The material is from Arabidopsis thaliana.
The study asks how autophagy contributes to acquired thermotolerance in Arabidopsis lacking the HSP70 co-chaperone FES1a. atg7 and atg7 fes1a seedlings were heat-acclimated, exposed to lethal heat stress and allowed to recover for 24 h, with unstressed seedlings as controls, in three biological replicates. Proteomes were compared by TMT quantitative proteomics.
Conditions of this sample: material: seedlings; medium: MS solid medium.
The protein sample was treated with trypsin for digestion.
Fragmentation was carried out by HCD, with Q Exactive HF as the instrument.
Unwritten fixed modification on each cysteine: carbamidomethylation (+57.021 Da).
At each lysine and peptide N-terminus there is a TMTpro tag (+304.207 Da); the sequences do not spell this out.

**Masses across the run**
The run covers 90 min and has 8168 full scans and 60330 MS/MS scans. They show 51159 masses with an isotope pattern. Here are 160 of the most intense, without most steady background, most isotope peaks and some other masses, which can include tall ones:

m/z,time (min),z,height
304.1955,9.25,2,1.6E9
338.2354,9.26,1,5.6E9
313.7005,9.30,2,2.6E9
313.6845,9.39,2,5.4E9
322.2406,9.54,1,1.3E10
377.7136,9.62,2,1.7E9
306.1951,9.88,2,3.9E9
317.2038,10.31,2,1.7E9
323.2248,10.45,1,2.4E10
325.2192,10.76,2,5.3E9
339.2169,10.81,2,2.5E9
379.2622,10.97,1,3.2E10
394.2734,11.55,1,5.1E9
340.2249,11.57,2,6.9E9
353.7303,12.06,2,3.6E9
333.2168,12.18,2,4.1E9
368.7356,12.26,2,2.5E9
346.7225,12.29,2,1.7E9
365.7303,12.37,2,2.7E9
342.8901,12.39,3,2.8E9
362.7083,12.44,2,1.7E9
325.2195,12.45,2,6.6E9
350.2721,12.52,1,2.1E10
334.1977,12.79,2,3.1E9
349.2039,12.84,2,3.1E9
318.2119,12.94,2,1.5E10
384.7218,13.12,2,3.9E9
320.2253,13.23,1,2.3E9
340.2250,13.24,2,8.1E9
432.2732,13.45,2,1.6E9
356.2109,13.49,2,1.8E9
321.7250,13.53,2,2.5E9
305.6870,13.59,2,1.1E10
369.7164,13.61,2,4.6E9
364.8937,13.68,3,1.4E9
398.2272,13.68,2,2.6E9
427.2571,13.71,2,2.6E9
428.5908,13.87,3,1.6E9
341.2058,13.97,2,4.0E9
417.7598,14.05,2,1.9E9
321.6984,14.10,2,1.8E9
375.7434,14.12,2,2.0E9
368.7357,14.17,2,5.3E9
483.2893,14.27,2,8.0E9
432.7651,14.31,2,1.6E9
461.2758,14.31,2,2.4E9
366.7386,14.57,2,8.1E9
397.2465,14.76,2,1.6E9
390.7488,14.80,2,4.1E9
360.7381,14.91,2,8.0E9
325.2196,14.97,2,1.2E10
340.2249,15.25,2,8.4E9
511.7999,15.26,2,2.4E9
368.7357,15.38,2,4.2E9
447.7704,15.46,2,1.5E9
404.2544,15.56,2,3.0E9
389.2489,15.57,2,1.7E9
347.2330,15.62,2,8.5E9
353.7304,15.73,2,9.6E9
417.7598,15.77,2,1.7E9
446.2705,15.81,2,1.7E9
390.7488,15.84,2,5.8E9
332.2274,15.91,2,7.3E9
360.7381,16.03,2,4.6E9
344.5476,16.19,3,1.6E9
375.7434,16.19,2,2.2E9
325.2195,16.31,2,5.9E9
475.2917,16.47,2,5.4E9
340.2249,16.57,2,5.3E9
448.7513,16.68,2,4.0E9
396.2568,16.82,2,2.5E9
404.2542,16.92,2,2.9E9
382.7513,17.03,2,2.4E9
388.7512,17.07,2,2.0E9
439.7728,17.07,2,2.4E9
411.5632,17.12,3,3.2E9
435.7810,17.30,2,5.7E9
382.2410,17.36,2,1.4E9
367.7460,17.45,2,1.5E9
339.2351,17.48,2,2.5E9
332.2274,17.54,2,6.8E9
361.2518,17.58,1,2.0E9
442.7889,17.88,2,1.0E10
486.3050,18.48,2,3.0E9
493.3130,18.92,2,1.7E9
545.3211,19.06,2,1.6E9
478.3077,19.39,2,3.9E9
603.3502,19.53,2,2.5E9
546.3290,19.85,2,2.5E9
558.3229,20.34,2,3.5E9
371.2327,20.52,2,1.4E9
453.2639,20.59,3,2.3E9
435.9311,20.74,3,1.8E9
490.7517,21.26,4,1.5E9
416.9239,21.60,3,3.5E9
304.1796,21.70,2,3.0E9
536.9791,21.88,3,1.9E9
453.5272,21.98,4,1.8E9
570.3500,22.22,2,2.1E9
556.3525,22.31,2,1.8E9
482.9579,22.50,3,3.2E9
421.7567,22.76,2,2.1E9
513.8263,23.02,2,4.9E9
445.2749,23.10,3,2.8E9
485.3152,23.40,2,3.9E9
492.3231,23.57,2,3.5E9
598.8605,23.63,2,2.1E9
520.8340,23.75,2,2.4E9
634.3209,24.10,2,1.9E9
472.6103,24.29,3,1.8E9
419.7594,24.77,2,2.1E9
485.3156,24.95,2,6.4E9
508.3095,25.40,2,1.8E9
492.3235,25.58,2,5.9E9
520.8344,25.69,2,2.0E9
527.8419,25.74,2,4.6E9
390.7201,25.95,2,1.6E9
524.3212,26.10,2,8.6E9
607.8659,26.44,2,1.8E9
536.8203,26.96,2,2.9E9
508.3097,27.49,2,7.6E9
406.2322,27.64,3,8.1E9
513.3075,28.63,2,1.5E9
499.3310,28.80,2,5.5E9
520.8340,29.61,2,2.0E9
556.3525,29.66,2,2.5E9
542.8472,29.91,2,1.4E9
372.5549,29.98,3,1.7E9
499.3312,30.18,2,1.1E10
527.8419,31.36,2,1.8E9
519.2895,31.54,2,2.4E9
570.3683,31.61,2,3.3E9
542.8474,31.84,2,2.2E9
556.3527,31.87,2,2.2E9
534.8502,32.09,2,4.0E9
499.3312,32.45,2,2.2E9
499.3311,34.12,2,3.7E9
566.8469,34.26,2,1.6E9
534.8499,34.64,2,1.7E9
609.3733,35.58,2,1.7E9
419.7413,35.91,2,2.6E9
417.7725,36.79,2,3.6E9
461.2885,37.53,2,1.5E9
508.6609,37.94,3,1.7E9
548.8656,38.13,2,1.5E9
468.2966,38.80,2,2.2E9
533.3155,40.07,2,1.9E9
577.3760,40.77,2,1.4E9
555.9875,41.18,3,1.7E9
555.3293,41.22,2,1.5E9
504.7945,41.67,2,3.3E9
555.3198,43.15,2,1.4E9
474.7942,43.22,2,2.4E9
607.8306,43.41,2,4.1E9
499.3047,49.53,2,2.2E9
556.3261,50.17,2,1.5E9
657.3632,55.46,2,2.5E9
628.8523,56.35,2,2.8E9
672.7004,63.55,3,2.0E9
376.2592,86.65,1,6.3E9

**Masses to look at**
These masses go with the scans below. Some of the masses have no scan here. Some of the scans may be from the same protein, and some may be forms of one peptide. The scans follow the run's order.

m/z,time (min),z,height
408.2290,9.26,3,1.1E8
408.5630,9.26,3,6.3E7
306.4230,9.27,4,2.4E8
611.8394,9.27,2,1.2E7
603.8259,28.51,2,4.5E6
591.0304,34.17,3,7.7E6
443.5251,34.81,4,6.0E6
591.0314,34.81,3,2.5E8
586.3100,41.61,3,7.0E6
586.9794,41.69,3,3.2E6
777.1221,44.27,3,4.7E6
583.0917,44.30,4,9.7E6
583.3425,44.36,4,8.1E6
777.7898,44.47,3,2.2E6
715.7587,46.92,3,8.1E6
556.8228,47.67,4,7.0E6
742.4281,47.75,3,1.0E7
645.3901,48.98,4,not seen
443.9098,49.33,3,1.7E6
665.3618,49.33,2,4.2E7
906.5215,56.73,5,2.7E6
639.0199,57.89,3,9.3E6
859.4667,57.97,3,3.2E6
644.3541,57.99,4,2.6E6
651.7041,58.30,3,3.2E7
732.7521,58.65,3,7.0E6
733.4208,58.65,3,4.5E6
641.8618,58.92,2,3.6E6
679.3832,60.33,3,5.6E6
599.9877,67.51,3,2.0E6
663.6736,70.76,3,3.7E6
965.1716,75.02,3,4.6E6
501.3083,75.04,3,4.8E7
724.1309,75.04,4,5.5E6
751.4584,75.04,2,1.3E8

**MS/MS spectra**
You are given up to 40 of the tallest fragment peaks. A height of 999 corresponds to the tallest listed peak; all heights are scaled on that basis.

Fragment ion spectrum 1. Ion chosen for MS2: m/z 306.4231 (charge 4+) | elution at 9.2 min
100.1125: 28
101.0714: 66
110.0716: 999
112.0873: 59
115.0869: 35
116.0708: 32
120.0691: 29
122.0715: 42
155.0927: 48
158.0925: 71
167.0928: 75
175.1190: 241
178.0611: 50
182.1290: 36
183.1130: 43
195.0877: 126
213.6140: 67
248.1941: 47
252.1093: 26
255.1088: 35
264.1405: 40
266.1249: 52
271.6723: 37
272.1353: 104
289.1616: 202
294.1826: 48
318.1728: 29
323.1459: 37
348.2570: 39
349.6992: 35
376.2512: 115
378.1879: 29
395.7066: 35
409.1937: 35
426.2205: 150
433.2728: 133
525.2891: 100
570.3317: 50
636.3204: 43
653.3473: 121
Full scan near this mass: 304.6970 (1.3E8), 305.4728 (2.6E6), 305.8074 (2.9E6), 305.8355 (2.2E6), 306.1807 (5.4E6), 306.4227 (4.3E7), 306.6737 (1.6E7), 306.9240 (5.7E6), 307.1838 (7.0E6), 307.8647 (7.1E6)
Shortlist:
1. AGHQVHNR (0.99)
Source protein: Allene oxide synthase, chloroplastic (CYP74A, Q96242)
Peak identities:
imm. Q 101.07
imm. H 110.07
imm. R-NH3 112.09
y1-NH3 158.09
internal-GH-CO 167.09
y1 175.12
internal-GH 195.09
y3^2 213.61
internal-HN 252.11
y6^3 264.14
internal-HQ 266.12
y2-NH3 272.14
y2 289.16
internal-GHQ 323.15
a1 348.26
b4^2 349.70
b1 376.25
y6^2 395.71
y3-NH3 409.19
y3 426.22
b2 433.27
y4 525.29
b3 570.33
y5-NH3 636.32
y5 653.35

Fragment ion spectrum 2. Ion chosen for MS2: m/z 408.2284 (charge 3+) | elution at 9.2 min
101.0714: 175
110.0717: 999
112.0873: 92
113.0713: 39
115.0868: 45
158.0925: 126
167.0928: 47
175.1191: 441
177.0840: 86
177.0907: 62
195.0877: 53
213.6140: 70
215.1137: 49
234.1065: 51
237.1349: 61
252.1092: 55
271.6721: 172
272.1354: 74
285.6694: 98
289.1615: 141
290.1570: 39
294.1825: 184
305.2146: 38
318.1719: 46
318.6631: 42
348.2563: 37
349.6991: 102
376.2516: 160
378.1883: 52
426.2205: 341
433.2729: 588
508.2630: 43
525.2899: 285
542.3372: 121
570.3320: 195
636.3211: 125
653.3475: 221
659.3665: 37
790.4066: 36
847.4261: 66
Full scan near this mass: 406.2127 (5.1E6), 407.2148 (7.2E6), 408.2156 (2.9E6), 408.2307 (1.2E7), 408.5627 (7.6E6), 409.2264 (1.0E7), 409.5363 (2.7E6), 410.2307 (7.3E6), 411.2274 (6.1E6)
The same neutral mass as scan 1, at another charge and at about the same time. Recurring here: that scan's b3, b4^2, y1, y2, y3, y3^2, y4 and y5.
Shortlist:
1. AGHQVHNR (0.99)
Source protein: Allene oxide synthase, chloroplastic (CYP74A, Q96242)
Peak identities:
imm. Q 101.07
imm. H 110.07
imm. R-NH3 112.09
y1-NH3 158.09
internal-GH-CO 167.09
y1 175.12
internal-GH 195.09
y3^2 213.61
internal-VH 237.13
internal-HN 252.11
y2-NH3 272.14
b3^2 285.67
y2 289.16
whole tag 305.21
y5-NH3^2 318.66
a1 348.26
b4^2 349.70
b1 376.25
y3 426.22
b2 433.27
y4-NH3 508.26
y4 525.29
a3 542.34
b3 570.33
y5-NH3 636.32
y5 653.35
y6 790.41
y7 847.43

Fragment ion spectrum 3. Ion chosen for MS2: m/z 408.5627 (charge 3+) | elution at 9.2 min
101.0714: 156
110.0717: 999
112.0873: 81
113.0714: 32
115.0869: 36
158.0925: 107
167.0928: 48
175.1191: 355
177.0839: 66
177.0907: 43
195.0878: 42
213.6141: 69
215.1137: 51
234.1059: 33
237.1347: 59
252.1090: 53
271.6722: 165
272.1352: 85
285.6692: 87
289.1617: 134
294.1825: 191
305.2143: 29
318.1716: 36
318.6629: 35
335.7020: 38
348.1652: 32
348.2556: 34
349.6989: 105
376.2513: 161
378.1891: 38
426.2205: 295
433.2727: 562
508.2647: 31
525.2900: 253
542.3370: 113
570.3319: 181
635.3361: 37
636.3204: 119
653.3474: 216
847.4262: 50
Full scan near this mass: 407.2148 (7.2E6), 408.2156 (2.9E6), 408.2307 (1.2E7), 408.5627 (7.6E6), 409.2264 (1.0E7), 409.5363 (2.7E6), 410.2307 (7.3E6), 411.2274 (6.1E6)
Shortlist:
1. AGHQVHNR at M+1 (0.99)
Source protein: Allene oxide synthase, chloroplastic (CYP74A, Q96242)
Peak identities:
imm. Q 101.07
imm. H 110.07
imm. R-NH3 112.09
y1-NH3 158.09
internal-GH-CO 167.09
y1 175.12
internal-GH 195.09
y3^2 213.61
internal-VH 237.13
internal-HN 252.11
y2-NH3 272.14
b3^2 285.67
y2 289.16
whole tag 305.21
y5-NH3^2 318.66
a1 348.26
b4^2 349.70
b1 376.25
y3 426.22
b2 433.27
y4-NH3 508.26
y4 525.29
a3 542.34
b3 570.33
y5-NH3 636.32
y5 653.35
y7 847.43

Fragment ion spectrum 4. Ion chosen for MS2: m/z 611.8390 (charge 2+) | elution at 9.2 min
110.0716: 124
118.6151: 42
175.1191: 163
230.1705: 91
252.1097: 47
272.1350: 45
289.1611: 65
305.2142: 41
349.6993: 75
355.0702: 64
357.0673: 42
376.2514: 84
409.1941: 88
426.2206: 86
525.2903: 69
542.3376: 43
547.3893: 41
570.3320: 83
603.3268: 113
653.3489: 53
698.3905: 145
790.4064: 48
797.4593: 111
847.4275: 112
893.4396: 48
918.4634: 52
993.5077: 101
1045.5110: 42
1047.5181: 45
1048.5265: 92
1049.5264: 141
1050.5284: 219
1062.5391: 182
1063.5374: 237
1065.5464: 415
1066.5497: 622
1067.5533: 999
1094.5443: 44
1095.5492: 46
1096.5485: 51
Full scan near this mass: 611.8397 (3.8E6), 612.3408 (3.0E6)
The same neutral mass as scan 2, at another charge and at about the same time. Recurring here: scan 2's b4^2, y1, y2, y3, y4, y5, y6 and y7.
Shortlist:
1. AGHQVHNR (0.99)
Source protein: Allene oxide synthase, chloroplastic (CYP74A, Q96242)
Peak identities:
imm. H 110.07
y1 175.12
y2-NH3 272.14
y2 289.16
whole tag 305.21
b4^2 349.70
b1 376.25
y3-NH3 409.19
y3 426.22
y4 525.29
a3 542.34
b3 570.33
precursor-NH3^2 603.33
y5 653.35
b4 698.39
y6 790.41
b5 797.46
y7 847.43

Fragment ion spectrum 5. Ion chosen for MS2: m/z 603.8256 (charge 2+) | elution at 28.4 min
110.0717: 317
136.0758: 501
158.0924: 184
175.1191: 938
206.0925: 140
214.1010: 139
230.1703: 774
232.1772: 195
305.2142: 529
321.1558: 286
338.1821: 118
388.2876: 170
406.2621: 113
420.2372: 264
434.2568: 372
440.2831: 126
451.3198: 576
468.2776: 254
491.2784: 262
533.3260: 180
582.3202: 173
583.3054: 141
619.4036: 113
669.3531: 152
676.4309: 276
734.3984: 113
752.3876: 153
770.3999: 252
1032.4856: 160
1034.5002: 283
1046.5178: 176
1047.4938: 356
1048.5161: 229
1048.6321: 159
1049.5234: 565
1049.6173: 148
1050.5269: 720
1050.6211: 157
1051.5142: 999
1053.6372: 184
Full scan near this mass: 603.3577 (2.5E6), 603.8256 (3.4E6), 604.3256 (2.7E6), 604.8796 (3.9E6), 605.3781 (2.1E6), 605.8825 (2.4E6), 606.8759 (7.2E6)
Shortlist:
1. YNSTVYR (0.99)
Source protein: Allene oxide synthase, chloroplastic (CYP74A, Q96242)
Peak identities:
imm. Y 136.08
y1-NH3 158.09
y1 175.12
whole tag 305.21
y2-NH3 321.16
y2 338.18
a1 440.28
b1 468.28
b2 582.32
b3 669.35
b4-H2O 752.39
b4 770.40

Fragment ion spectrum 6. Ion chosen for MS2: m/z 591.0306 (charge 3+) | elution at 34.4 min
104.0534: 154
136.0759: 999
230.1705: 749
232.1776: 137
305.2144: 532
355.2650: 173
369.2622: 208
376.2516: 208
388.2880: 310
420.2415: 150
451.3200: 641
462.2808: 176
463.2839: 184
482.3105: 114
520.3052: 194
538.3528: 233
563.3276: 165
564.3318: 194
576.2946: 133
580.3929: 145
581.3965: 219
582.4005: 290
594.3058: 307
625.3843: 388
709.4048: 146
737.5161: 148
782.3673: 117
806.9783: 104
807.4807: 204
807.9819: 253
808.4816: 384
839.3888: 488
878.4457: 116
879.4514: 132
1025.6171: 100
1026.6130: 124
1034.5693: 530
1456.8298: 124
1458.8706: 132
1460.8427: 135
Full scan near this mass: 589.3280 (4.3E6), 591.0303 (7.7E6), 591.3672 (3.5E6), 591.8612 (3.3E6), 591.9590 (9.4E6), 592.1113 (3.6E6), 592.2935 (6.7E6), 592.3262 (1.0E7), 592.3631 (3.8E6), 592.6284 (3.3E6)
Shortlist:
1. KPEVEEK (0.85)
Source protein: Plasma membrane-associated cation-binding protein 1 (PCAP1, Q96262)
Peak identities:
whole tag 305.21
b1^2 369.26
y1 451.32
b3^2 482.31
y3 709.40
b1 737.52
y4 808.48
y6 1034.57
Probable second peptide in the scan: DSSMGGYM(+15.99)SSK/3 at m/z 591.96, with y2 538.35, b3 594.31, y3 625.38, b5 782.37, b6 839.39

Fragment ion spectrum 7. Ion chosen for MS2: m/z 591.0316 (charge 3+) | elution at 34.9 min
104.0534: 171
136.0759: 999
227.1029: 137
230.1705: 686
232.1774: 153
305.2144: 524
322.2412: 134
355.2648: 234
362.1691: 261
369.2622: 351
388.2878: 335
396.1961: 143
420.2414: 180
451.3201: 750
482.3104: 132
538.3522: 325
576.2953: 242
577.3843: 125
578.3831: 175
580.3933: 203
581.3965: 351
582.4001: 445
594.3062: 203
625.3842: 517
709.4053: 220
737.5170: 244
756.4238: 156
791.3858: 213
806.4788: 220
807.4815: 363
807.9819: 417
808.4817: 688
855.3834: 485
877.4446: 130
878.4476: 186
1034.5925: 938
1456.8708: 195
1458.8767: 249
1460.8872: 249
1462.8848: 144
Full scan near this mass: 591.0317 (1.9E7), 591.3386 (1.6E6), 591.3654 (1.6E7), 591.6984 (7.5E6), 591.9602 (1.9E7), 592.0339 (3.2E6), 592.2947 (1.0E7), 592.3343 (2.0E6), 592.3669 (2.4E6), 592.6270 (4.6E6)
The same precursor as scan 6. Recurring here: scan 6's b1, b1^2, b3^2, y1, y3 and y4.
Shortlist:
1. KPEVEEK (0.90)
Source protein: Plasma membrane-associated cation-binding protein 1 (PCAP1, Q96262)
Peak identities:
whole tag 305.21
b1^2 369.26
y1 451.32
b3^2 482.31
y3 709.41
b1 737.52
y4 808.48
Probable second peptide in the scan: DSSM(+15.99)GGYMSSK/3 at m/z 591.96, with y2 538.35, b3 594.31, y3 625.38, y4 756.42, b6 855.38

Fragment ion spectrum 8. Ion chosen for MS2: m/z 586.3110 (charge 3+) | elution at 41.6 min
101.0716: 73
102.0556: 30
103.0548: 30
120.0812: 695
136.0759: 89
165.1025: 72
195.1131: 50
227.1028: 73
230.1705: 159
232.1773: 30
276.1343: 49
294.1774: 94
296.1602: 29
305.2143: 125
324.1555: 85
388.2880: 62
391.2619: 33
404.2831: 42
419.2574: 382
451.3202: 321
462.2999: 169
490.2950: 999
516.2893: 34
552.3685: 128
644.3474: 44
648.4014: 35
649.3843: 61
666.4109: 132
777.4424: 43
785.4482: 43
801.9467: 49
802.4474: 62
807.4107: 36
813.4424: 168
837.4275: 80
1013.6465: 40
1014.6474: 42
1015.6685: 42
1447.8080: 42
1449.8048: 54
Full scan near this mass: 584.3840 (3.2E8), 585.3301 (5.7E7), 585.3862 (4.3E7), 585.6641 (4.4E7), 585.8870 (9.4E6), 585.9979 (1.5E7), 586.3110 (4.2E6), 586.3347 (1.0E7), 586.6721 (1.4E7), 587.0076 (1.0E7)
Shortlist:
1. VSGSSDLYQVNQR (0.90)
Source protein: Isoamylase 3, chloroplastic (ISA3, Q9M0S5)
Peak identities:
imm. Q 101.07
imm. Y 136.08
whole tag 305.21
b1 404.28
y4 516.29
y5 644.35
y6 807.41
b6 837.43

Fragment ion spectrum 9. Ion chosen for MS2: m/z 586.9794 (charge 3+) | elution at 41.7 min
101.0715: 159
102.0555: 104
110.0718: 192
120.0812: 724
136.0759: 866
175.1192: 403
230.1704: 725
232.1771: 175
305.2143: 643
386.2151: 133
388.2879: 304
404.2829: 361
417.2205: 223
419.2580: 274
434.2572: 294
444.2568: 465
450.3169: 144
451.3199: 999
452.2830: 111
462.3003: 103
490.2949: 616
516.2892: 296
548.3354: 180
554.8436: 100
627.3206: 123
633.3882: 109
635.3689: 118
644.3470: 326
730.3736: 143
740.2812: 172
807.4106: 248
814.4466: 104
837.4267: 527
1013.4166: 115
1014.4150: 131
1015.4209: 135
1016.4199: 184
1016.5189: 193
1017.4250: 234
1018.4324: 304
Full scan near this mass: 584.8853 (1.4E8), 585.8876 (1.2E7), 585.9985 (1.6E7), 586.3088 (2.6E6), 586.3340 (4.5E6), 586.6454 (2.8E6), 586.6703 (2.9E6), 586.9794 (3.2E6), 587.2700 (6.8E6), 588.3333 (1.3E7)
Shortlist:
1. VSGSSDLYQVNQR at M+2 (0.99)
Source protein: Isoamylase 3, chloroplastic (ISA3, Q9M0S5)
Peak identities:
imm. Q 101.07
imm. Y 136.08
y1 175.12
whole tag 305.21
b1 404.28
y3 417.22
y4 516.29
b3 548.34
y5-NH3 627.32
b4 635.37
y5 644.35
y6 807.41
b6 837.43

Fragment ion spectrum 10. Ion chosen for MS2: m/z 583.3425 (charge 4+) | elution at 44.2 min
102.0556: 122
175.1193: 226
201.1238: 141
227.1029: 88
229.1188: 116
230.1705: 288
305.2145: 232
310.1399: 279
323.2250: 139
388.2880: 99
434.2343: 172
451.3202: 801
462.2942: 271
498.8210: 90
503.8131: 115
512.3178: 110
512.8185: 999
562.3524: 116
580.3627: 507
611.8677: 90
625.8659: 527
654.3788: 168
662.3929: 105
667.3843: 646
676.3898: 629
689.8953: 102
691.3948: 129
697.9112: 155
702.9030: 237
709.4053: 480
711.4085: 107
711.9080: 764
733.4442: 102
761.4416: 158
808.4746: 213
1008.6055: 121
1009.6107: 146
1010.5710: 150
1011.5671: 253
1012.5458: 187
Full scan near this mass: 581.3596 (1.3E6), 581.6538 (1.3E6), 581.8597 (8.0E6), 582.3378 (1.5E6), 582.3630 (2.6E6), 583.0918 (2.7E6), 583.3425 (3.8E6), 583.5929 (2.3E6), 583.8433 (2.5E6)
Shortlist:
1. KGETPETAVVEEK at M+1 (0.99)
Source protein: Plasma membrane-associated cation-binding protein 1 (PCAP1, Q96262)
Peak identities:
imm. E 102.06
internal-VE-CO 201.12
internal-PE 227.10
internal-VE 229.12
whole tag 305.21
y1 451.32
b3^2 462.29
b4-H2O^2 503.81
b4^2 512.82
y2-H2O 562.35
y2 580.36
b6^2 625.87
b7-H2O^2 667.38
b7^2 676.39
y3-H2O 691.39
b8-H2O^2 702.90
y3 709.41
b8^2 711.91
b9^2 761.44
y4 808.47

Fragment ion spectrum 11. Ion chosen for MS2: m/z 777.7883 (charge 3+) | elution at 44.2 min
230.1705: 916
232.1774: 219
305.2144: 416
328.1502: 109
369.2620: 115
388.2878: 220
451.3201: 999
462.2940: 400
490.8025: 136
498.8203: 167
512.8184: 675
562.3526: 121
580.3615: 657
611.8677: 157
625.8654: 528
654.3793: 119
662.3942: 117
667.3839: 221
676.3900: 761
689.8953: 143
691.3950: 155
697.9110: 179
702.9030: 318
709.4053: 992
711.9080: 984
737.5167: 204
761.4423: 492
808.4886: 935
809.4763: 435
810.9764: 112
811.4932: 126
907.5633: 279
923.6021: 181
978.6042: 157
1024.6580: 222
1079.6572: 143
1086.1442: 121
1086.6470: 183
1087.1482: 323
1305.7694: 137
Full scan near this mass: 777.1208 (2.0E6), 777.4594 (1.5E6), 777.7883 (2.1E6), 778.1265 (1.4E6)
Shortlist:
1. KGETPETAVVEEK at M+2 (0.99)
Source protein: Plasma membrane-associated cation-binding protein 1 (PCAP1, Q96262)
Peak identities:
whole tag 305.21
internal-ETP 328.15
b1^2 369.26
y1 451.32
b3^2 462.29
b4^2 512.82
y2-H2O 562.35
y2 580.36
b6^2 625.87
b7-H2O^2 667.38
b7^2 676.39
y3-H2O 691.40
b8-H2O^2 702.90
y3 709.41
b8^2 711.91
b1 737.52
b9^2 761.44
b10^2 810.98

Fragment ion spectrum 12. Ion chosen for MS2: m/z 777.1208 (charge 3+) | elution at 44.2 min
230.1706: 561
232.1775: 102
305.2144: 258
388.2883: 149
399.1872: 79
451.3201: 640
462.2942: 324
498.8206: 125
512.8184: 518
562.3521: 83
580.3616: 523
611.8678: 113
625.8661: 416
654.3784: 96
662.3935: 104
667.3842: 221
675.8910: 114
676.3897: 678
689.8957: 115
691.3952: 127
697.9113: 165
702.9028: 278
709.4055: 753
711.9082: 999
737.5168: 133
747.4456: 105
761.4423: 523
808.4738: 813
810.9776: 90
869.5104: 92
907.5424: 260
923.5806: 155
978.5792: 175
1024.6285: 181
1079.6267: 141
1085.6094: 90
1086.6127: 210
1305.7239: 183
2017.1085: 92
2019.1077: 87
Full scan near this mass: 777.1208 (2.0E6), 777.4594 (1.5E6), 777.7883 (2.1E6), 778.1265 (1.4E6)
Shortlist:
1. KGETPETAVVEEK (0.99)
Source protein: Plasma membrane-associated cation-binding protein 1 (PCAP1, Q96262)
Peak identities:
whole tag 305.21
internal-PETA 399.19
y1 451.32
b3^2 462.29
b4^2 512.82
y2-H2O 562.35
y2 580.36
b6^2 625.87
b7-H2O^2 667.38
b7^2 676.39
y3-H2O 691.40
b8-H2O^2 702.90
y3 709.41
b8^2 711.91
b1 737.52
b9^2 761.44
y4 808.47
b10^2 810.98
y5 907.54
b3 923.58
y6 978.58
b4 1024.63
y7 1079.63
y9 1305.72

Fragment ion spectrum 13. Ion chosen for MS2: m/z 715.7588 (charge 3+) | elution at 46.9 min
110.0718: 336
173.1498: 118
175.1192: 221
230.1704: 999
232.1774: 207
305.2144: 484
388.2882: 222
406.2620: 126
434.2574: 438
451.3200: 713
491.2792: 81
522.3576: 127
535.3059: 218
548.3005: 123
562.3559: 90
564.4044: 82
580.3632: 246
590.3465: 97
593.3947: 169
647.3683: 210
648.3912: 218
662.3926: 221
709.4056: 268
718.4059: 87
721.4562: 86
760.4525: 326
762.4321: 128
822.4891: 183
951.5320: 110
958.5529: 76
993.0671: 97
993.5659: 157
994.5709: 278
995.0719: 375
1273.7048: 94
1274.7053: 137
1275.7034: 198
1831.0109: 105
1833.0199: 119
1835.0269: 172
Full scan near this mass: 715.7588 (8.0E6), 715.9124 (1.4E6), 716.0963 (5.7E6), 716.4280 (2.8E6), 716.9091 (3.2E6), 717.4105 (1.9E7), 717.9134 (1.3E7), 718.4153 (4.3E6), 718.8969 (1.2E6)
Shortlist:
1. ETINKEIEEK (0.99)
Source protein: Plasma membrane-associated cation-binding protein 1 (PCAP1, Q96262)
Peak identities:
whole tag 305.21
a1 406.26
b1 434.26
y1 451.32
b2 535.31
y2-H2O 562.36
y2 580.36
b3 648.39
b6^2 662.39
y3 709.41
b4 762.43
y4 822.49
y5 951.53

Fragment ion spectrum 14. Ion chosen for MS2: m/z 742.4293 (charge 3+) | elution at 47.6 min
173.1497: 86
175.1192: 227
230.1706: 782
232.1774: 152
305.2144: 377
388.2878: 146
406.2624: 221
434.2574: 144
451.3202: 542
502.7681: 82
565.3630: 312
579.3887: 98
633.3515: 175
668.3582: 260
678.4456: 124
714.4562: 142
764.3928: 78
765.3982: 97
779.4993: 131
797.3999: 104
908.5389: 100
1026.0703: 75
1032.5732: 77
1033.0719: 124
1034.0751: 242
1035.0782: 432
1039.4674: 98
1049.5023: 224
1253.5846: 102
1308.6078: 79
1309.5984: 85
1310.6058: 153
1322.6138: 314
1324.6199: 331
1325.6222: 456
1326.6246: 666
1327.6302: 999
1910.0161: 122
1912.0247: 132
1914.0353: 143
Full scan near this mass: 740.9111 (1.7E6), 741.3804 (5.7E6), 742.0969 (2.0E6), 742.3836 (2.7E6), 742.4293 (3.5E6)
Shortlist:
1. TFDESKETINK at M+1 (0.99)
Source protein: Plasma membrane-associated cation-binding protein 1 (PCAP1, Q96262)
Peak identities:
whole tag 305.21
b1 406.26
y1 451.32
y2 565.36
b3 668.36
y3 678.45
b8-NH3^2 765.40
y4 779.50
b4 797.40
y5 908.54

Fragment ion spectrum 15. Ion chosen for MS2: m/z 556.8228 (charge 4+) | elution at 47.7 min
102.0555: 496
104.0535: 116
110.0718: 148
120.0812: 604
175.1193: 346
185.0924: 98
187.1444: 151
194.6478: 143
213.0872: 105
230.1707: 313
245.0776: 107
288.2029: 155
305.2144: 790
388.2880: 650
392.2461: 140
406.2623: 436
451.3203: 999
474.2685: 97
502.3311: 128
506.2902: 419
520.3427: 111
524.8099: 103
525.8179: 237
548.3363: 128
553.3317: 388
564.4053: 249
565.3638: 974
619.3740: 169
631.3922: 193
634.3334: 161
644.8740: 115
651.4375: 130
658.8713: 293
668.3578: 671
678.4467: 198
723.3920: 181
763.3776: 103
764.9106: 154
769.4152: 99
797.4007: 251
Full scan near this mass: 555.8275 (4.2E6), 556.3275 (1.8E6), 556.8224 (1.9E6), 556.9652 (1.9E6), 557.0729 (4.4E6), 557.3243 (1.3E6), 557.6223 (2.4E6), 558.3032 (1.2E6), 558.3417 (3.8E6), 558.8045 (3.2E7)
Shortlist:
1. TFDESKETINK (0.99)
Source protein: Plasma membrane-associated cation-binding protein 1 (PCAP1, Q96262)
Peak identities:
imm. E 102.06
imm. F 120.08
internal-DE 245.08
whole tag 305.21
b1 406.26
y1 451.32
internal-SK-H2O 502.33
internal-SK 520.34
y2-NH3 548.34
b2 553.33
y2 565.36
b6^2 658.87
b3 668.36
y3 678.45
b7^2 723.39
b8-H2O^2 764.91
b4 797.40

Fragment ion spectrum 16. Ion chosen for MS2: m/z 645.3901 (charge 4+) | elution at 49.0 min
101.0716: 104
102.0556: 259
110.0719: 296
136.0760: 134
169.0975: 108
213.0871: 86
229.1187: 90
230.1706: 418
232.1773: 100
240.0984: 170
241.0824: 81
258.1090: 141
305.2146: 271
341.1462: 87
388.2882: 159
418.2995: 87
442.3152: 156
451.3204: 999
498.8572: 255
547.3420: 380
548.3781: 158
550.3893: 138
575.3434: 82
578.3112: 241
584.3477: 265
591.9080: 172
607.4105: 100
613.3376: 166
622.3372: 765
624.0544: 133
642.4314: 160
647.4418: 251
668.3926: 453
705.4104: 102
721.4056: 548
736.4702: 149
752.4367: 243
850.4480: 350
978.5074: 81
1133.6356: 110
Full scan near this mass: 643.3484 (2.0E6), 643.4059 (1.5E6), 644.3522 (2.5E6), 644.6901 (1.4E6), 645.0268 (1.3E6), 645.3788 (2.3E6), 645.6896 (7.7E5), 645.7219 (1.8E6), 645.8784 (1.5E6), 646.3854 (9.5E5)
Shortlist:
1. KEEATPAPAVVETPVK (0.90)
Source protein: Plasma membrane-associated cation-binding protein 1 (PCAP1, Q96262)
Peak identities:
imm. E 102.06
whole tag 305.21
y1 451.32
y2 550.39
b5-H2O^2 575.34
b5^2 584.35
y3 647.44
b7^2 668.39
b9^2 752.44

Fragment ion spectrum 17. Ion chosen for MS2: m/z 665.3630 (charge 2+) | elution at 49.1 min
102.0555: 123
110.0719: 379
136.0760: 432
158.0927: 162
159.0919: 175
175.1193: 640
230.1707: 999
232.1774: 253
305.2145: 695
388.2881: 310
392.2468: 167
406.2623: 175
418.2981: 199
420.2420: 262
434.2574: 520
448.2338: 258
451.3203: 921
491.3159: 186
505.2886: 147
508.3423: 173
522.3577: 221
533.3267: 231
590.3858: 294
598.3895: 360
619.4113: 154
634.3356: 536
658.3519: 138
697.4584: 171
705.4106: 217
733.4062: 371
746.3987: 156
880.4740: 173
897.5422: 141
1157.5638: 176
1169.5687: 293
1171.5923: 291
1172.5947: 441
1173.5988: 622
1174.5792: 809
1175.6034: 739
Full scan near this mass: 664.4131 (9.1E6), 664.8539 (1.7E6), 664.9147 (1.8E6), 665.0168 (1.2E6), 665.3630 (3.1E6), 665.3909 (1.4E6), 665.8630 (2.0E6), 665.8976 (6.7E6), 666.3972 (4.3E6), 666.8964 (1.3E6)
Shortlist:
1. SVVYECLR (0.99)
Source protein: Allene oxide synthase, chloroplastic (CYP74A, Q96242)
Peak identities:
imm. E 102.06
imm. Y 136.08
y1-NH3 158.09
y1 175.12
whole tag 305.21
b1 392.25
y3 448.23
b2 491.32
b3 590.39

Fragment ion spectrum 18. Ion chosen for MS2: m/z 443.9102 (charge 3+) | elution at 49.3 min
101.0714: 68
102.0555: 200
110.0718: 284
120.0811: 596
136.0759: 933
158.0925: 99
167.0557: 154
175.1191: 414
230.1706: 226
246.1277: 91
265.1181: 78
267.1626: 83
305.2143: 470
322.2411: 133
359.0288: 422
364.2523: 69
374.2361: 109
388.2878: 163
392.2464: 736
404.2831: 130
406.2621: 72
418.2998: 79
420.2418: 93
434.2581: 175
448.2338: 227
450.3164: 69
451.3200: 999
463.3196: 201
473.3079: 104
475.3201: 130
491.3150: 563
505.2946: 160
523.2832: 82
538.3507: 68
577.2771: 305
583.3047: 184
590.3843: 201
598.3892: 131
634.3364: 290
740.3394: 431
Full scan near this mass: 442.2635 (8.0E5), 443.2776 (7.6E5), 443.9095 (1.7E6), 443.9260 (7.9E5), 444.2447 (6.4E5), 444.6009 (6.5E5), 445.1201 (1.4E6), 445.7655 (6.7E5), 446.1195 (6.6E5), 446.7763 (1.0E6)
The same neutral mass as scan 17, at another charge and at about the same time. The peaks in common include scan 17's b1, b2, b3, y1 and y3.
Shortlist:
1. SVVYECLR (0.99)
Source protein: Allene oxide synthase, chloroplastic (CYP74A, Q96242)
Peak identities:
imm. E 102.06
imm. Y 136.08
y1-NH3 158.09
y1 175.12
whole tag 305.21
a1 364.25
b1 392.25
y3 448.23
a2 463.32
b2-H2O 473.31
b2 491.32
y4 577.28
b3 590.38
y5 740.34

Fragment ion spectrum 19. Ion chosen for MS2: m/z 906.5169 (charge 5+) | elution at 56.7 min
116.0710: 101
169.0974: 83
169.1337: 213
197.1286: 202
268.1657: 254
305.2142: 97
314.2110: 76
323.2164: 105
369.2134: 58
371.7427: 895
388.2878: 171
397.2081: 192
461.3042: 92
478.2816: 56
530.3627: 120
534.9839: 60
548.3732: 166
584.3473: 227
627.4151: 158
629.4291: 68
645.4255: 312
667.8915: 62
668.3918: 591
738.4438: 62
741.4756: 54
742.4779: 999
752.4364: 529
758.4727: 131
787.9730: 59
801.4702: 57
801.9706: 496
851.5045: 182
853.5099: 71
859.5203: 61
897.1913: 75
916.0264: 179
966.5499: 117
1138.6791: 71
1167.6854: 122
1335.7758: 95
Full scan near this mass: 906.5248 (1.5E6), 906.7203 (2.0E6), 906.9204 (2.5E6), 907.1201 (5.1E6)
Against scan 16, this peptide measures about 1950.02 Da heavier. The peaks in common include that scan's b5^2, b7^2 and b9^2.
Shortlist:
1. KEEATPAPAVVETPVKEPETTTTAPVAEPPKP (0.90)
Source protein: Plasma membrane-associated cation-binding protein 1 (PCAP1, Q96262)
Peak identities:
y1 116.07
internal-PA 169.10
internal-PV-CO 169.13
internal-PV 197.13
internal-PAV 268.17
whole tag 305.21
y3^2 323.22
internal-TAPV 369.21
y4^2 371.74
internal-PVAE 397.21
y2-H2O 530.36
y2 548.37
b5^2 584.35
y3-H2O 627.42
internal-PVK 629.43
y3 645.43
b7^2 668.39
y4 742.48
b9^2 752.44
internal-PVKE 758.47
b10^2 801.97
b11^2 851.50
y5-H2O 853.51
b17^3 897.19
b12^2 916.03
b13^2 966.55
y8 1138.68
b5 1167.69
b7 1335.78

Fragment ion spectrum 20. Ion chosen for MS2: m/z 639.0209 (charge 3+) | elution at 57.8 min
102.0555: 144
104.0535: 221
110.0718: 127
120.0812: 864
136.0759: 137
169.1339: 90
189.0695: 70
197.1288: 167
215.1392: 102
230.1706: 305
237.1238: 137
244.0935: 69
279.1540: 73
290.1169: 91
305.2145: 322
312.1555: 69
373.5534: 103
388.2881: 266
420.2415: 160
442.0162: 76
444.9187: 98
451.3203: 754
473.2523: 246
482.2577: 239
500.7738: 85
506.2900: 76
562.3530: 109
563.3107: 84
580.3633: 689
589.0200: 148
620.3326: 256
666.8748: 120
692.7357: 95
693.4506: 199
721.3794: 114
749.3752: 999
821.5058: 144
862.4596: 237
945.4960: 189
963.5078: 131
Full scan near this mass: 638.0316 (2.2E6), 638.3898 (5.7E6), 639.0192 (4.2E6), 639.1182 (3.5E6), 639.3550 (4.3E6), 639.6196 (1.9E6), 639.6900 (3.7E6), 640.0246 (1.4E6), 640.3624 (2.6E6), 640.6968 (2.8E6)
Shortlist:
1. SNGGELTMGAIEK (0.99)
Source protein: Allene oxide synthase, chloroplastic (CYP74A, Q96242)
Peak identities:
imm. E 102.06
imm. M 104.05
internal-MG 189.07
internal-LT-H2O 197.13
internal-LT 215.14
internal-GGE 244.09
internal-TMG 290.12
whole tag 305.21
y1 451.32
b2 506.29
y2-H2O 562.35
b3 563.31
y2 580.36
b4 620.33
y3 693.45
a5 721.38
b5 749.38
y5 821.51
b6 862.46
b7-H2O 945.50
b7 963.51

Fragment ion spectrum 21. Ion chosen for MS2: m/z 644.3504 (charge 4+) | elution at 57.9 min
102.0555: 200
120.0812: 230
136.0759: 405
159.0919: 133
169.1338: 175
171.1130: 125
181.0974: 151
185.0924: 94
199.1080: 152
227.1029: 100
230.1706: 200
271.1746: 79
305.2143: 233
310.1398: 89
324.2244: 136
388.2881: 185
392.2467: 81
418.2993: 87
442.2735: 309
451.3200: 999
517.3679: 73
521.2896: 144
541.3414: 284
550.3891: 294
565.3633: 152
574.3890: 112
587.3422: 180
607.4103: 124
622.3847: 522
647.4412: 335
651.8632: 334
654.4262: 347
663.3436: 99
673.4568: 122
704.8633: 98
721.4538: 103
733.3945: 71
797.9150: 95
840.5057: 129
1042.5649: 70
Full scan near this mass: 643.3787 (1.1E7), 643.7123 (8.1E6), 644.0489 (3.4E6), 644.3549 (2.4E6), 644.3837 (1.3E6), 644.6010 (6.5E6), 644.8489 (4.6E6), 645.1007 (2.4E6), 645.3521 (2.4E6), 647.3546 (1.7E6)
Shortlist:
1. HVLWSNGPETETPTVGNK (0.99)
Source protein: Allene oxide synthase, chloroplastic (CYP74A, Q96242)
Peak identities:
imm. E 102.06
imm. W 159.09
internal-TP-CO 171.11
internal-TP-H2O 181.10
internal-TP 199.11
internal-PE 227.10
b2^2 271.17
whole tag 305.21
b1 442.27
y1 451.32
b6^2 521.29
b2 541.34
y2 565.36
y3 622.38
b3 654.43
b10-NH3^2 704.86
y4 721.45
b4 840.51

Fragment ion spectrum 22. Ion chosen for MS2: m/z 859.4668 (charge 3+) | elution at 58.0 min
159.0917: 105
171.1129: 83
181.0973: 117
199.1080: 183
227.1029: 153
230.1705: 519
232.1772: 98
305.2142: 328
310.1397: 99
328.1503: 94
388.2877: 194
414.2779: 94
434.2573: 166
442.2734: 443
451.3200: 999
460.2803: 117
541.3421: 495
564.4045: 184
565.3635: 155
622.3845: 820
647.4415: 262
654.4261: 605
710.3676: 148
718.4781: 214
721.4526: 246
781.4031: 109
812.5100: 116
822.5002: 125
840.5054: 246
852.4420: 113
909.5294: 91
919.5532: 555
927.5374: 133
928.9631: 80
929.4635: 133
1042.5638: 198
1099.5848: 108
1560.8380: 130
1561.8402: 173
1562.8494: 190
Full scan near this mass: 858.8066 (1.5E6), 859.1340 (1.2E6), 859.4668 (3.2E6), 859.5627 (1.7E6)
Shortlist:
1. HVLWSN(+0.98)GPETETPTVGNK at M+1 (0.90)
Source protein: Allene oxide synthase, chloroplastic (CYP74A, Q96242)
Peak identities:
imm. W 159.09
internal-TP-CO 171.11
internal-TP-H2O 181.10
internal-TP 199.11
internal-PE 227.10
whole tag 305.21
internal-PET-H2O 310.14
internal-PET 328.15
a1 414.28
b1 442.27
y1 451.32
y6^2 460.28
b2 541.34
y2 565.36
y3 622.38
b3 654.43
y4 721.45
a4 812.51
y5 822.50
b4 840.51
b5-H2O 909.53
y6 919.55
b5 927.54
b6 1042.56
b7 1099.58

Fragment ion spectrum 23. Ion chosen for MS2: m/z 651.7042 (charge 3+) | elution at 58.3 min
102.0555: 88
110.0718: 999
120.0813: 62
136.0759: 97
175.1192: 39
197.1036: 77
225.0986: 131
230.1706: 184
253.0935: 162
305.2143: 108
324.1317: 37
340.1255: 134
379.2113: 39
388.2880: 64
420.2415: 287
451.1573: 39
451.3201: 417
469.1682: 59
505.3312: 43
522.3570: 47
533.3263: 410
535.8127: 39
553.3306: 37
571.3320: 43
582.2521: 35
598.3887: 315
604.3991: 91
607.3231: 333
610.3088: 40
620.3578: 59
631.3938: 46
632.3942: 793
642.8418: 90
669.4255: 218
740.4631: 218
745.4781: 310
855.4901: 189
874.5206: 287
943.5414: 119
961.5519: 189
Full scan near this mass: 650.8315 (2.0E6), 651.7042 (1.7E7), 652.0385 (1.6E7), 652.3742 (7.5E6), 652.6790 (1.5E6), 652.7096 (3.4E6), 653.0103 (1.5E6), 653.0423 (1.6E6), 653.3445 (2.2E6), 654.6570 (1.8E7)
Shortlist:
1. DLVIESHDAAFK (0.99)
Source protein: Allene oxide synthase, chloroplastic (CYP74A, Q96242)
Peak identities:
imm. E 102.06
imm. H 110.07
imm. F 120.08
internal-SH-CO 197.10
internal-SH 225.10
internal-HD 253.09
whole tag 305.21
internal-HDA 324.13
internal-SHD 340.13
b1 420.24
y1 451.32
internal-ESHD 469.17
a2 505.33
b2 533.33
y2 598.39
a3 604.40
b8^2 607.32
b3 632.39
b9^2 642.84
y3 669.43
y4 740.46
b4 745.48
y5 855.49
b5 874.52
b6-H2O 943.54
b6 961.55

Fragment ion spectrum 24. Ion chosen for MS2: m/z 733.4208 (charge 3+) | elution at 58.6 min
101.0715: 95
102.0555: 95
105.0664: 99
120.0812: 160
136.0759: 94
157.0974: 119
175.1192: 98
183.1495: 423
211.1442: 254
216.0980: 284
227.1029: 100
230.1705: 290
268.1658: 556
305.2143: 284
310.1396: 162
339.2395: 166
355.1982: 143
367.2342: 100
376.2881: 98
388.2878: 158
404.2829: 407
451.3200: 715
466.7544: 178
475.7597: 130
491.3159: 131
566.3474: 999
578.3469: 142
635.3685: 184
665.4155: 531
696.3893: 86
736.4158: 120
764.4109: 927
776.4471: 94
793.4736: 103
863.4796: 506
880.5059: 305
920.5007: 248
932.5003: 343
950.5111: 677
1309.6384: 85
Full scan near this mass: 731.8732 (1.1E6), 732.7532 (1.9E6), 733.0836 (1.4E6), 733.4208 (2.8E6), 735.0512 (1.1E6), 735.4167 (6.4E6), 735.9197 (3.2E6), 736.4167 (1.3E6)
Shortlist:
1. VSSGEVSPLGVSQVDK at M+2 (0.99)
Source protein: Isoamylase 3, chloroplastic (ISA3, Q9M0S5)
Peak identities:
imm. Q 101.07
imm. E 102.06
internal-GV 157.10
internal-PL-CO 183.15
internal-PL 211.14
internal-SQ 216.10
internal-PLG 268.17
whole tag 305.21
internal-SPLG 355.20
internal-PLGV 367.23
a1 376.29
b1 404.28
y1 451.32
b2 491.32
y2 566.35
b3 578.35
b4 635.37
y3 665.42
a5 736.42
b5 764.41
y4-NH3 776.45
y4 793.47
b6 863.48
y5 880.51
b7-H2O 932.50
b7 950.51

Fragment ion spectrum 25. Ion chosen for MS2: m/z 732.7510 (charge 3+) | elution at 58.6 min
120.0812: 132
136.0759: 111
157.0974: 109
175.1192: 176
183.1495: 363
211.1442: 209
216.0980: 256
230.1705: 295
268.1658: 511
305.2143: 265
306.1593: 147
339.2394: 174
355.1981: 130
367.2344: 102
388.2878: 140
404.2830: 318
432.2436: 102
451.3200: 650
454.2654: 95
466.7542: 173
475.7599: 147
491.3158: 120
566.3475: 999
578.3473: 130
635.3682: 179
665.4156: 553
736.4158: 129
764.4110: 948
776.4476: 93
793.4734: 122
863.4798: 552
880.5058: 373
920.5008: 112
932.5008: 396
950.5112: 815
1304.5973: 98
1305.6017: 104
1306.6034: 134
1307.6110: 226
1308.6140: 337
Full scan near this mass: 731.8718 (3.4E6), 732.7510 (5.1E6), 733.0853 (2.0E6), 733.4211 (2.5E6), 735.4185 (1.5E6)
Shortlist:
1. VSSGEVSPLGVSQVDK (0.99)
Source protein: Isoamylase 3, chloroplastic (ISA3, Q9M0S5)
Peak identities:
internal-GV 157.10
internal-PL-CO 183.15
internal-PL 211.14
internal-SQ 216.10
internal-PLG 268.17
whole tag 305.21
internal-SPLG 355.20
internal-PLGV 367.23
b1 404.28
y5-NH3^2 432.24
y1 451.32
internal-PLGVS 454.27
b2 491.32
y2 566.35
b3 578.35
b4 635.37
y3 665.42
a5 736.42
b5 764.41
y4-NH3 776.45
y4 793.47
b6 863.48
y5 880.51
b7-H2O 932.50
b7 950.51

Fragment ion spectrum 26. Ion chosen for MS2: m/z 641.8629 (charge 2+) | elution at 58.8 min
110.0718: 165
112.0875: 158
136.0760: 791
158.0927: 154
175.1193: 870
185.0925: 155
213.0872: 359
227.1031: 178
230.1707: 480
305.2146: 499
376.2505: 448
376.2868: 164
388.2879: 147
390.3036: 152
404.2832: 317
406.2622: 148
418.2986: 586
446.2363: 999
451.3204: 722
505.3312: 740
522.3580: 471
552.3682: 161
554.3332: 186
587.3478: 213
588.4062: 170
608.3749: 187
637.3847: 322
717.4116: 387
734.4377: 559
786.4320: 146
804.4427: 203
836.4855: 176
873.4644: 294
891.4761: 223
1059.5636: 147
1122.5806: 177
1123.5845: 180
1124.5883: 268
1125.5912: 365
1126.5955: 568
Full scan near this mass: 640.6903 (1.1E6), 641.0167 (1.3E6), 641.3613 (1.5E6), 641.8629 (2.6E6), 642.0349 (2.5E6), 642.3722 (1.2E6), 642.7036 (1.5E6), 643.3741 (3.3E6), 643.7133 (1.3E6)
Shortlist:
1. VFGIDAAER at M+1 (0.98)
Source protein: Pentatricopeptide repeat-containing protein At5g09450, mitochondrial (At5g09450, Q94B59)
Peak identities:
imm. R-NH3 112.09
y1-NH3 158.09
y1 175.12
whole tag 305.21
a1 376.29
b1 404.28
y4 446.24
b3 608.37
b5 836.49

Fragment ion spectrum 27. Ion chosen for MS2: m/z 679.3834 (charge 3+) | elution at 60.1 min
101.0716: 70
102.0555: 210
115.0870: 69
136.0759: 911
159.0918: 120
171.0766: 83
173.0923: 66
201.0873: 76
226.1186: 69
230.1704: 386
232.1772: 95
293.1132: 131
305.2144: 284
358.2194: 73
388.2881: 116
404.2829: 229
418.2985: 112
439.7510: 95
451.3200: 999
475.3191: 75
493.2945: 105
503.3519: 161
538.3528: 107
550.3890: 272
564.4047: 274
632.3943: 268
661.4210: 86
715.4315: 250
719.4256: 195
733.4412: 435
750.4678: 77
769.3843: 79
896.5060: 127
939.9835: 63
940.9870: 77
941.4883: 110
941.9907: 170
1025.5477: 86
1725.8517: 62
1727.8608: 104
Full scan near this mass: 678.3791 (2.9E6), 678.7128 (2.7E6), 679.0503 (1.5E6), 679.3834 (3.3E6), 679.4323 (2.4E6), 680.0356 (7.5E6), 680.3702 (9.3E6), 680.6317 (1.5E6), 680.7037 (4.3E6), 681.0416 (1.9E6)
Shortlist:
1. VVETYEATSAEVK at M+2 (0.99)
Source protein: Plasma membrane-associated cation-binding protein 1 (PCAP1, Q96262)
Peak identities:
imm. E 102.06
imm. Y 136.08
internal-AT 173.09
internal-EA 201.09
internal-YE 293.11
whole tag 305.21
b1 404.28
y1 451.32
b2 503.35
y2 550.39
b3 632.39
y3-H2O 661.42
b4-H2O 715.43
b4 733.44
y4 750.47
b5 896.51
b6 1025.55

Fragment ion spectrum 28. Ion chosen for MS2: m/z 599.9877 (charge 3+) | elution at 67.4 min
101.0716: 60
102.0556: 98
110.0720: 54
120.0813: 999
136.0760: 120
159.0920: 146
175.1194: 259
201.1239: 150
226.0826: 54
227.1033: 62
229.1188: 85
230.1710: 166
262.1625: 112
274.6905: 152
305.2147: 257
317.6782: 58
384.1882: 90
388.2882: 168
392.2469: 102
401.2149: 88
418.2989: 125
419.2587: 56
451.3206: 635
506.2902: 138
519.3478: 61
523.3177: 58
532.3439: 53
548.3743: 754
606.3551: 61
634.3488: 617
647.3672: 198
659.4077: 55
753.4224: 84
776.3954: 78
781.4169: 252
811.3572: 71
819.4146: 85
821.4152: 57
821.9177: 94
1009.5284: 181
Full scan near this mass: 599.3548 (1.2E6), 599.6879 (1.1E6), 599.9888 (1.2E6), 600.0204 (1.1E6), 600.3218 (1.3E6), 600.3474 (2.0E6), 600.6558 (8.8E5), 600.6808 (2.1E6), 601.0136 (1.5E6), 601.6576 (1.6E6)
Shortlist:
1. IFDRADEFVPER (0.90)
Source protein: Allene oxide synthase, chloroplastic (CYP74A, Q96242)
Peak identities:
imm. E 102.06
imm. F 120.08
y1 175.12
whole tag 305.21
y3-NH3 384.19
y3 401.21
b1 418.30
y6 776.40

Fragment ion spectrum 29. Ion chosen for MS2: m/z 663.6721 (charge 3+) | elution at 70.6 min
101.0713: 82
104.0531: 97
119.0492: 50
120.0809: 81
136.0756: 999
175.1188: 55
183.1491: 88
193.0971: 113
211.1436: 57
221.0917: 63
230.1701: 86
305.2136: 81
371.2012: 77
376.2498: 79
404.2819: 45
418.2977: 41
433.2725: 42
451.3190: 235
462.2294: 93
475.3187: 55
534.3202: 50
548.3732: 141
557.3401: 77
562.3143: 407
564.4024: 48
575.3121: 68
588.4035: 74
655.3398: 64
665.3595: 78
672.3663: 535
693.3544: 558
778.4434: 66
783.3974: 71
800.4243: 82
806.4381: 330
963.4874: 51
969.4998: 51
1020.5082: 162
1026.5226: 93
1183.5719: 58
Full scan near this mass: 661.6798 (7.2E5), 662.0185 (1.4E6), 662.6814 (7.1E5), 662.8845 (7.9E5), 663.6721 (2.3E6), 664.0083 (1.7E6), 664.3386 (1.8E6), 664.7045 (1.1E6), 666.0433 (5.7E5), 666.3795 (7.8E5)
Shortlist:
1. AGEMLYGYQPLATRD (0.99)
Source protein: Allene oxide synthase, chloroplastic (CYP74A, Q96242)
Peak identities:
imm. Q 101.07
imm. M 104.05
imm. Y 136.08
internal-PL-CO 183.15
internal-YG-CO 193.10
internal-PL 211.14
internal-YG 221.09
whole tag 305.21
b1 376.25
b2 433.27
y4 462.23
a3 534.32
b3 562.31
y5 575.31
y6-NH3 655.34
a4 665.36
y6 672.37
b4 693.35
a5 778.44
y7-NH3 783.40
y7 800.42
b5 806.44
y8 963.49
b6 969.50
y9 1020.51
b7 1026.52
y10 1183.57

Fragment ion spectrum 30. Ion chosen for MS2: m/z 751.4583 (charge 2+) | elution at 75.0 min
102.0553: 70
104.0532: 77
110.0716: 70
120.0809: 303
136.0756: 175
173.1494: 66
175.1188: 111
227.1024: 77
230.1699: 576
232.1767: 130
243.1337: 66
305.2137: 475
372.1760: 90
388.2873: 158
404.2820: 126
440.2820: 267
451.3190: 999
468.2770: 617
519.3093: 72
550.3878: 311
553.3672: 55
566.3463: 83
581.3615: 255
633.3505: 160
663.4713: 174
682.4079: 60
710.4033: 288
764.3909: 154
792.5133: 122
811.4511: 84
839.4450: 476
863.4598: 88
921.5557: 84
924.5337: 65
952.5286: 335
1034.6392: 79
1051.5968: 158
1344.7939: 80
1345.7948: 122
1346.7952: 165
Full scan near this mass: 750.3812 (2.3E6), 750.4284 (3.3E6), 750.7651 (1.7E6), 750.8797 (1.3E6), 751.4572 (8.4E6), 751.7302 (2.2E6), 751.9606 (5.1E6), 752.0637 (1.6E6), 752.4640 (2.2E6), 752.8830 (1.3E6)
Shortlist:
1. YLEELVK (0.85)
2. YIEELVK (0.10)
Source protein: Plasma membrane-associated cation-binding protein 1 (PCAP1, Q96262) (or a close relative)
Peak identities, taking the likeliest candidate:
imm. E 102.06
imm. Y 136.08
internal-LE 243.13
whole tag 305.21
internal-LEE 372.18
a1 440.28
y1 451.32
b1 468.28
y2 550.39
a2 553.37
b2 581.36
y3 663.47
a3 682.41
b3 710.40
y4 792.51
a4 811.45
b4 839.45
y5 921.56
a5 924.53
b5 952.53
y6 1034.64
b6 1051.60

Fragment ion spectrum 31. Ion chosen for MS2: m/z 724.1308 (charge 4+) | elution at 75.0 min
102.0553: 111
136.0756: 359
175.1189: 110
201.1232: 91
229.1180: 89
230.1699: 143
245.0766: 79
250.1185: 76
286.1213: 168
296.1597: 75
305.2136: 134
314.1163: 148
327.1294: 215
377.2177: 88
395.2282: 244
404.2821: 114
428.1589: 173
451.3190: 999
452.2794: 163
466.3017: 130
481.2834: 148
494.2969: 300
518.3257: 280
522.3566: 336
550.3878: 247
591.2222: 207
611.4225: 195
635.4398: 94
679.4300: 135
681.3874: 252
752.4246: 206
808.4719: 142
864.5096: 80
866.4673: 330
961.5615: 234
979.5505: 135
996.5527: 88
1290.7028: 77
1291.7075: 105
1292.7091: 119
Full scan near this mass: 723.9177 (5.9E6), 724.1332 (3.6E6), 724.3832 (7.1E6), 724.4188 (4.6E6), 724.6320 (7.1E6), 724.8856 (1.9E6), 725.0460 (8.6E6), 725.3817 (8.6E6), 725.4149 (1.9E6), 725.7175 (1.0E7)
Shortlist:
1. VNYANISTNNYALDEVEEVK (0.99)
Source protein: Photosystem I reaction center subunit IV B, chloroplastic (PSAE2, Q9S714)
Peak identities:
imm. E 102.06
imm. Y 136.08
internal-IS 201.12
internal-LD 229.12
internal-DE 245.08
whole tag 305.21
b1 404.28
y1 451.32
b2 518.33
y2 550.39
y3 679.43
b3 681.39
b4 752.42
y4 808.47
b5 866.47
b6 979.55

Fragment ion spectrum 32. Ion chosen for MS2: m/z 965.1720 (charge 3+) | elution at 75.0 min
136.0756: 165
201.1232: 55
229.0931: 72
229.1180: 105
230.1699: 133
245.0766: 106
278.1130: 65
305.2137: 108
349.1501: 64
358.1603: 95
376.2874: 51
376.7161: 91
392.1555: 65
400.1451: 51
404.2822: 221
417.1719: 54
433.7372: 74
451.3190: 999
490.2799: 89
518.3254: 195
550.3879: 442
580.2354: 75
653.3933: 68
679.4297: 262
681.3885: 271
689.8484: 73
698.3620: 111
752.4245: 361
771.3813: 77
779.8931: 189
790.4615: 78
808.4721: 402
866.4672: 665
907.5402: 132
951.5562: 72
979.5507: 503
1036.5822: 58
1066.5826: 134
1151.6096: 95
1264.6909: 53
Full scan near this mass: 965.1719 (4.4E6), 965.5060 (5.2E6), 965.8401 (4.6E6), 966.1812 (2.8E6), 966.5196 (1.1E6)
Same neutral mass as scan 31, at another charge and at about the same time. Shared peaks include that scan's b3, b4, b5, b6, y1, y2, y3 and y4.
Shortlist:
1. VNYANISTNNYALDEVEEVK (0.99)
Source protein: Photosystem I reaction center subunit IV B, chloroplastic (PSAE2, Q9S714)
Peak identities:
imm. Y 136.08
internal-IS 201.12
internal-NN 229.09
internal-LD 229.12
internal-DE 245.08
internal-NY 278.11
whole tag 305.21
internal-NYA 349.15
internal-LDE 358.16
a1 376.29
internal-NNY 392.16
b1 404.28
internal-STNN 417.17
y1 451.32
b2 518.33
y2 550.39
a3 653.39
y3 679.43
b3 681.39
b4 752.42
y4-H2O 790.46
y4 808.47
b5 866.47
y5 907.54
a6 951.56
b6 979.55
y6 1036.58
b7 1066.58
y7 1151.61
y8 1264.69

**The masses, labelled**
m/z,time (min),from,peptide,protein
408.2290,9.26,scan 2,AGHQVHNR,CYP74A
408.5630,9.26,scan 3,AGHQVHNR at M+1,CYP74A
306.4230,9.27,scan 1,AGHQVHNR,CYP74A
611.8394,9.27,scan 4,AGHQVHNR,CYP74A
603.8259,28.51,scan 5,YNSTVYR,CYP74A
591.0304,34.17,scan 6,KPEVEEK,PCAP1
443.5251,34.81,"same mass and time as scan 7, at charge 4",KPEVEEK,PCAP1
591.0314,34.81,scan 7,KPEVEEK,PCAP1
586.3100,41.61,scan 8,VSGSSDLYQVNQR,ISA3
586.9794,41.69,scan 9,VSGSSDLYQVNQR at M+2,ISA3
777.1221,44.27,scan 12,KGETPETAVVEEK,PCAP1
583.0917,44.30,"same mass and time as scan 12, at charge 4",KGETPETAVVEEK,PCAP1
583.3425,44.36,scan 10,KGETPETAVVEEK at M+1,PCAP1
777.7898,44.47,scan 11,KGETPETAVVEEK at M+2,PCAP1
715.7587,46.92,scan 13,ETINKEIEEK,PCAP1
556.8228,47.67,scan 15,TFDESKETINK,PCAP1
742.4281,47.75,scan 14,TFDESKETINK at M+1,PCAP1
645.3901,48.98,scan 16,KEEATPAPAVVETPVK,PCAP1
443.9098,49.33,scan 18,SVVYECLR,CYP74A
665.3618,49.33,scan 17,SVVYECLR,CYP74A
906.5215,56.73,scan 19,KEEATPAPAVVETPVKEPETTTTAPVAEPPKP,PCAP1
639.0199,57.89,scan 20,SNGGELTMGAIEK,CYP74A
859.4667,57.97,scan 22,HVLWSN(+0.98)GPETETPTVGNK at M+1,CYP74A
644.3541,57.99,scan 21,HVLWSNGPETETPTVGNK,CYP74A
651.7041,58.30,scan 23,DLVIESHDAAFK,CYP74A
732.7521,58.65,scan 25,VSSGEVSPLGVSQVDK,ISA3
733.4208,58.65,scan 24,VSSGEVSPLGVSQVDK at M+2,ISA3
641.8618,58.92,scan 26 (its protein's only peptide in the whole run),VFGIDAAER at M+1,At5g09450 (rests on one peptide)
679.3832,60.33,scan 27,VVETYEATSAEVK at M+2,PCAP1
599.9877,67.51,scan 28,IFDRADEFVPER,CYP74A
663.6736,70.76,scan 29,AGEMLYGYQPLATRD,CYP74A
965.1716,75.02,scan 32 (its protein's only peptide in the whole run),VNYANISTNNYALDEVEEVK,PSAE2 (rests on one peptide)
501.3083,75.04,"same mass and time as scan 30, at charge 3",YLEELVK,PCAP1 (or a close relative)
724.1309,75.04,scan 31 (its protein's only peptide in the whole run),VNYANISTNNYALDEVEEVK,PSAE2 (rests on one peptide)
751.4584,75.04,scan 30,YLEELVK,PCAP1 (or a close relative)

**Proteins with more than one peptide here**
- Scans 1, 2, 3, 4, 5, 17, 18, 20, 21, 22, 23, 28 and 29: 8 peptides of Allene oxide synthase, chloroplastic (CYP74A, Q96242). These scans cover residues 92-98, 340-347, 358-370, 376-383, 398-409, 412-426, 429-440 and 452-469 of its 518 residues.
- Scans 6, 7, 10, 11, 12, 13, 14, 15, 16, 19, 27 and 30: 8 peptides of Plasma membrane-associated cation-binding protein 1 (PCAP1, Q96262). These scans cover residues 32-47, 55-67, 88-94 and 174-225 of its 225 residues. 1 of the peptides could also come from a close relative.
- Scans 8, 9, 24 and 25: 2 peptides of Isoamylase 3, chloroplastic (ISA3, Q9M0S5). These scans cover residues 85-100 and 513-525 of its 764 residues.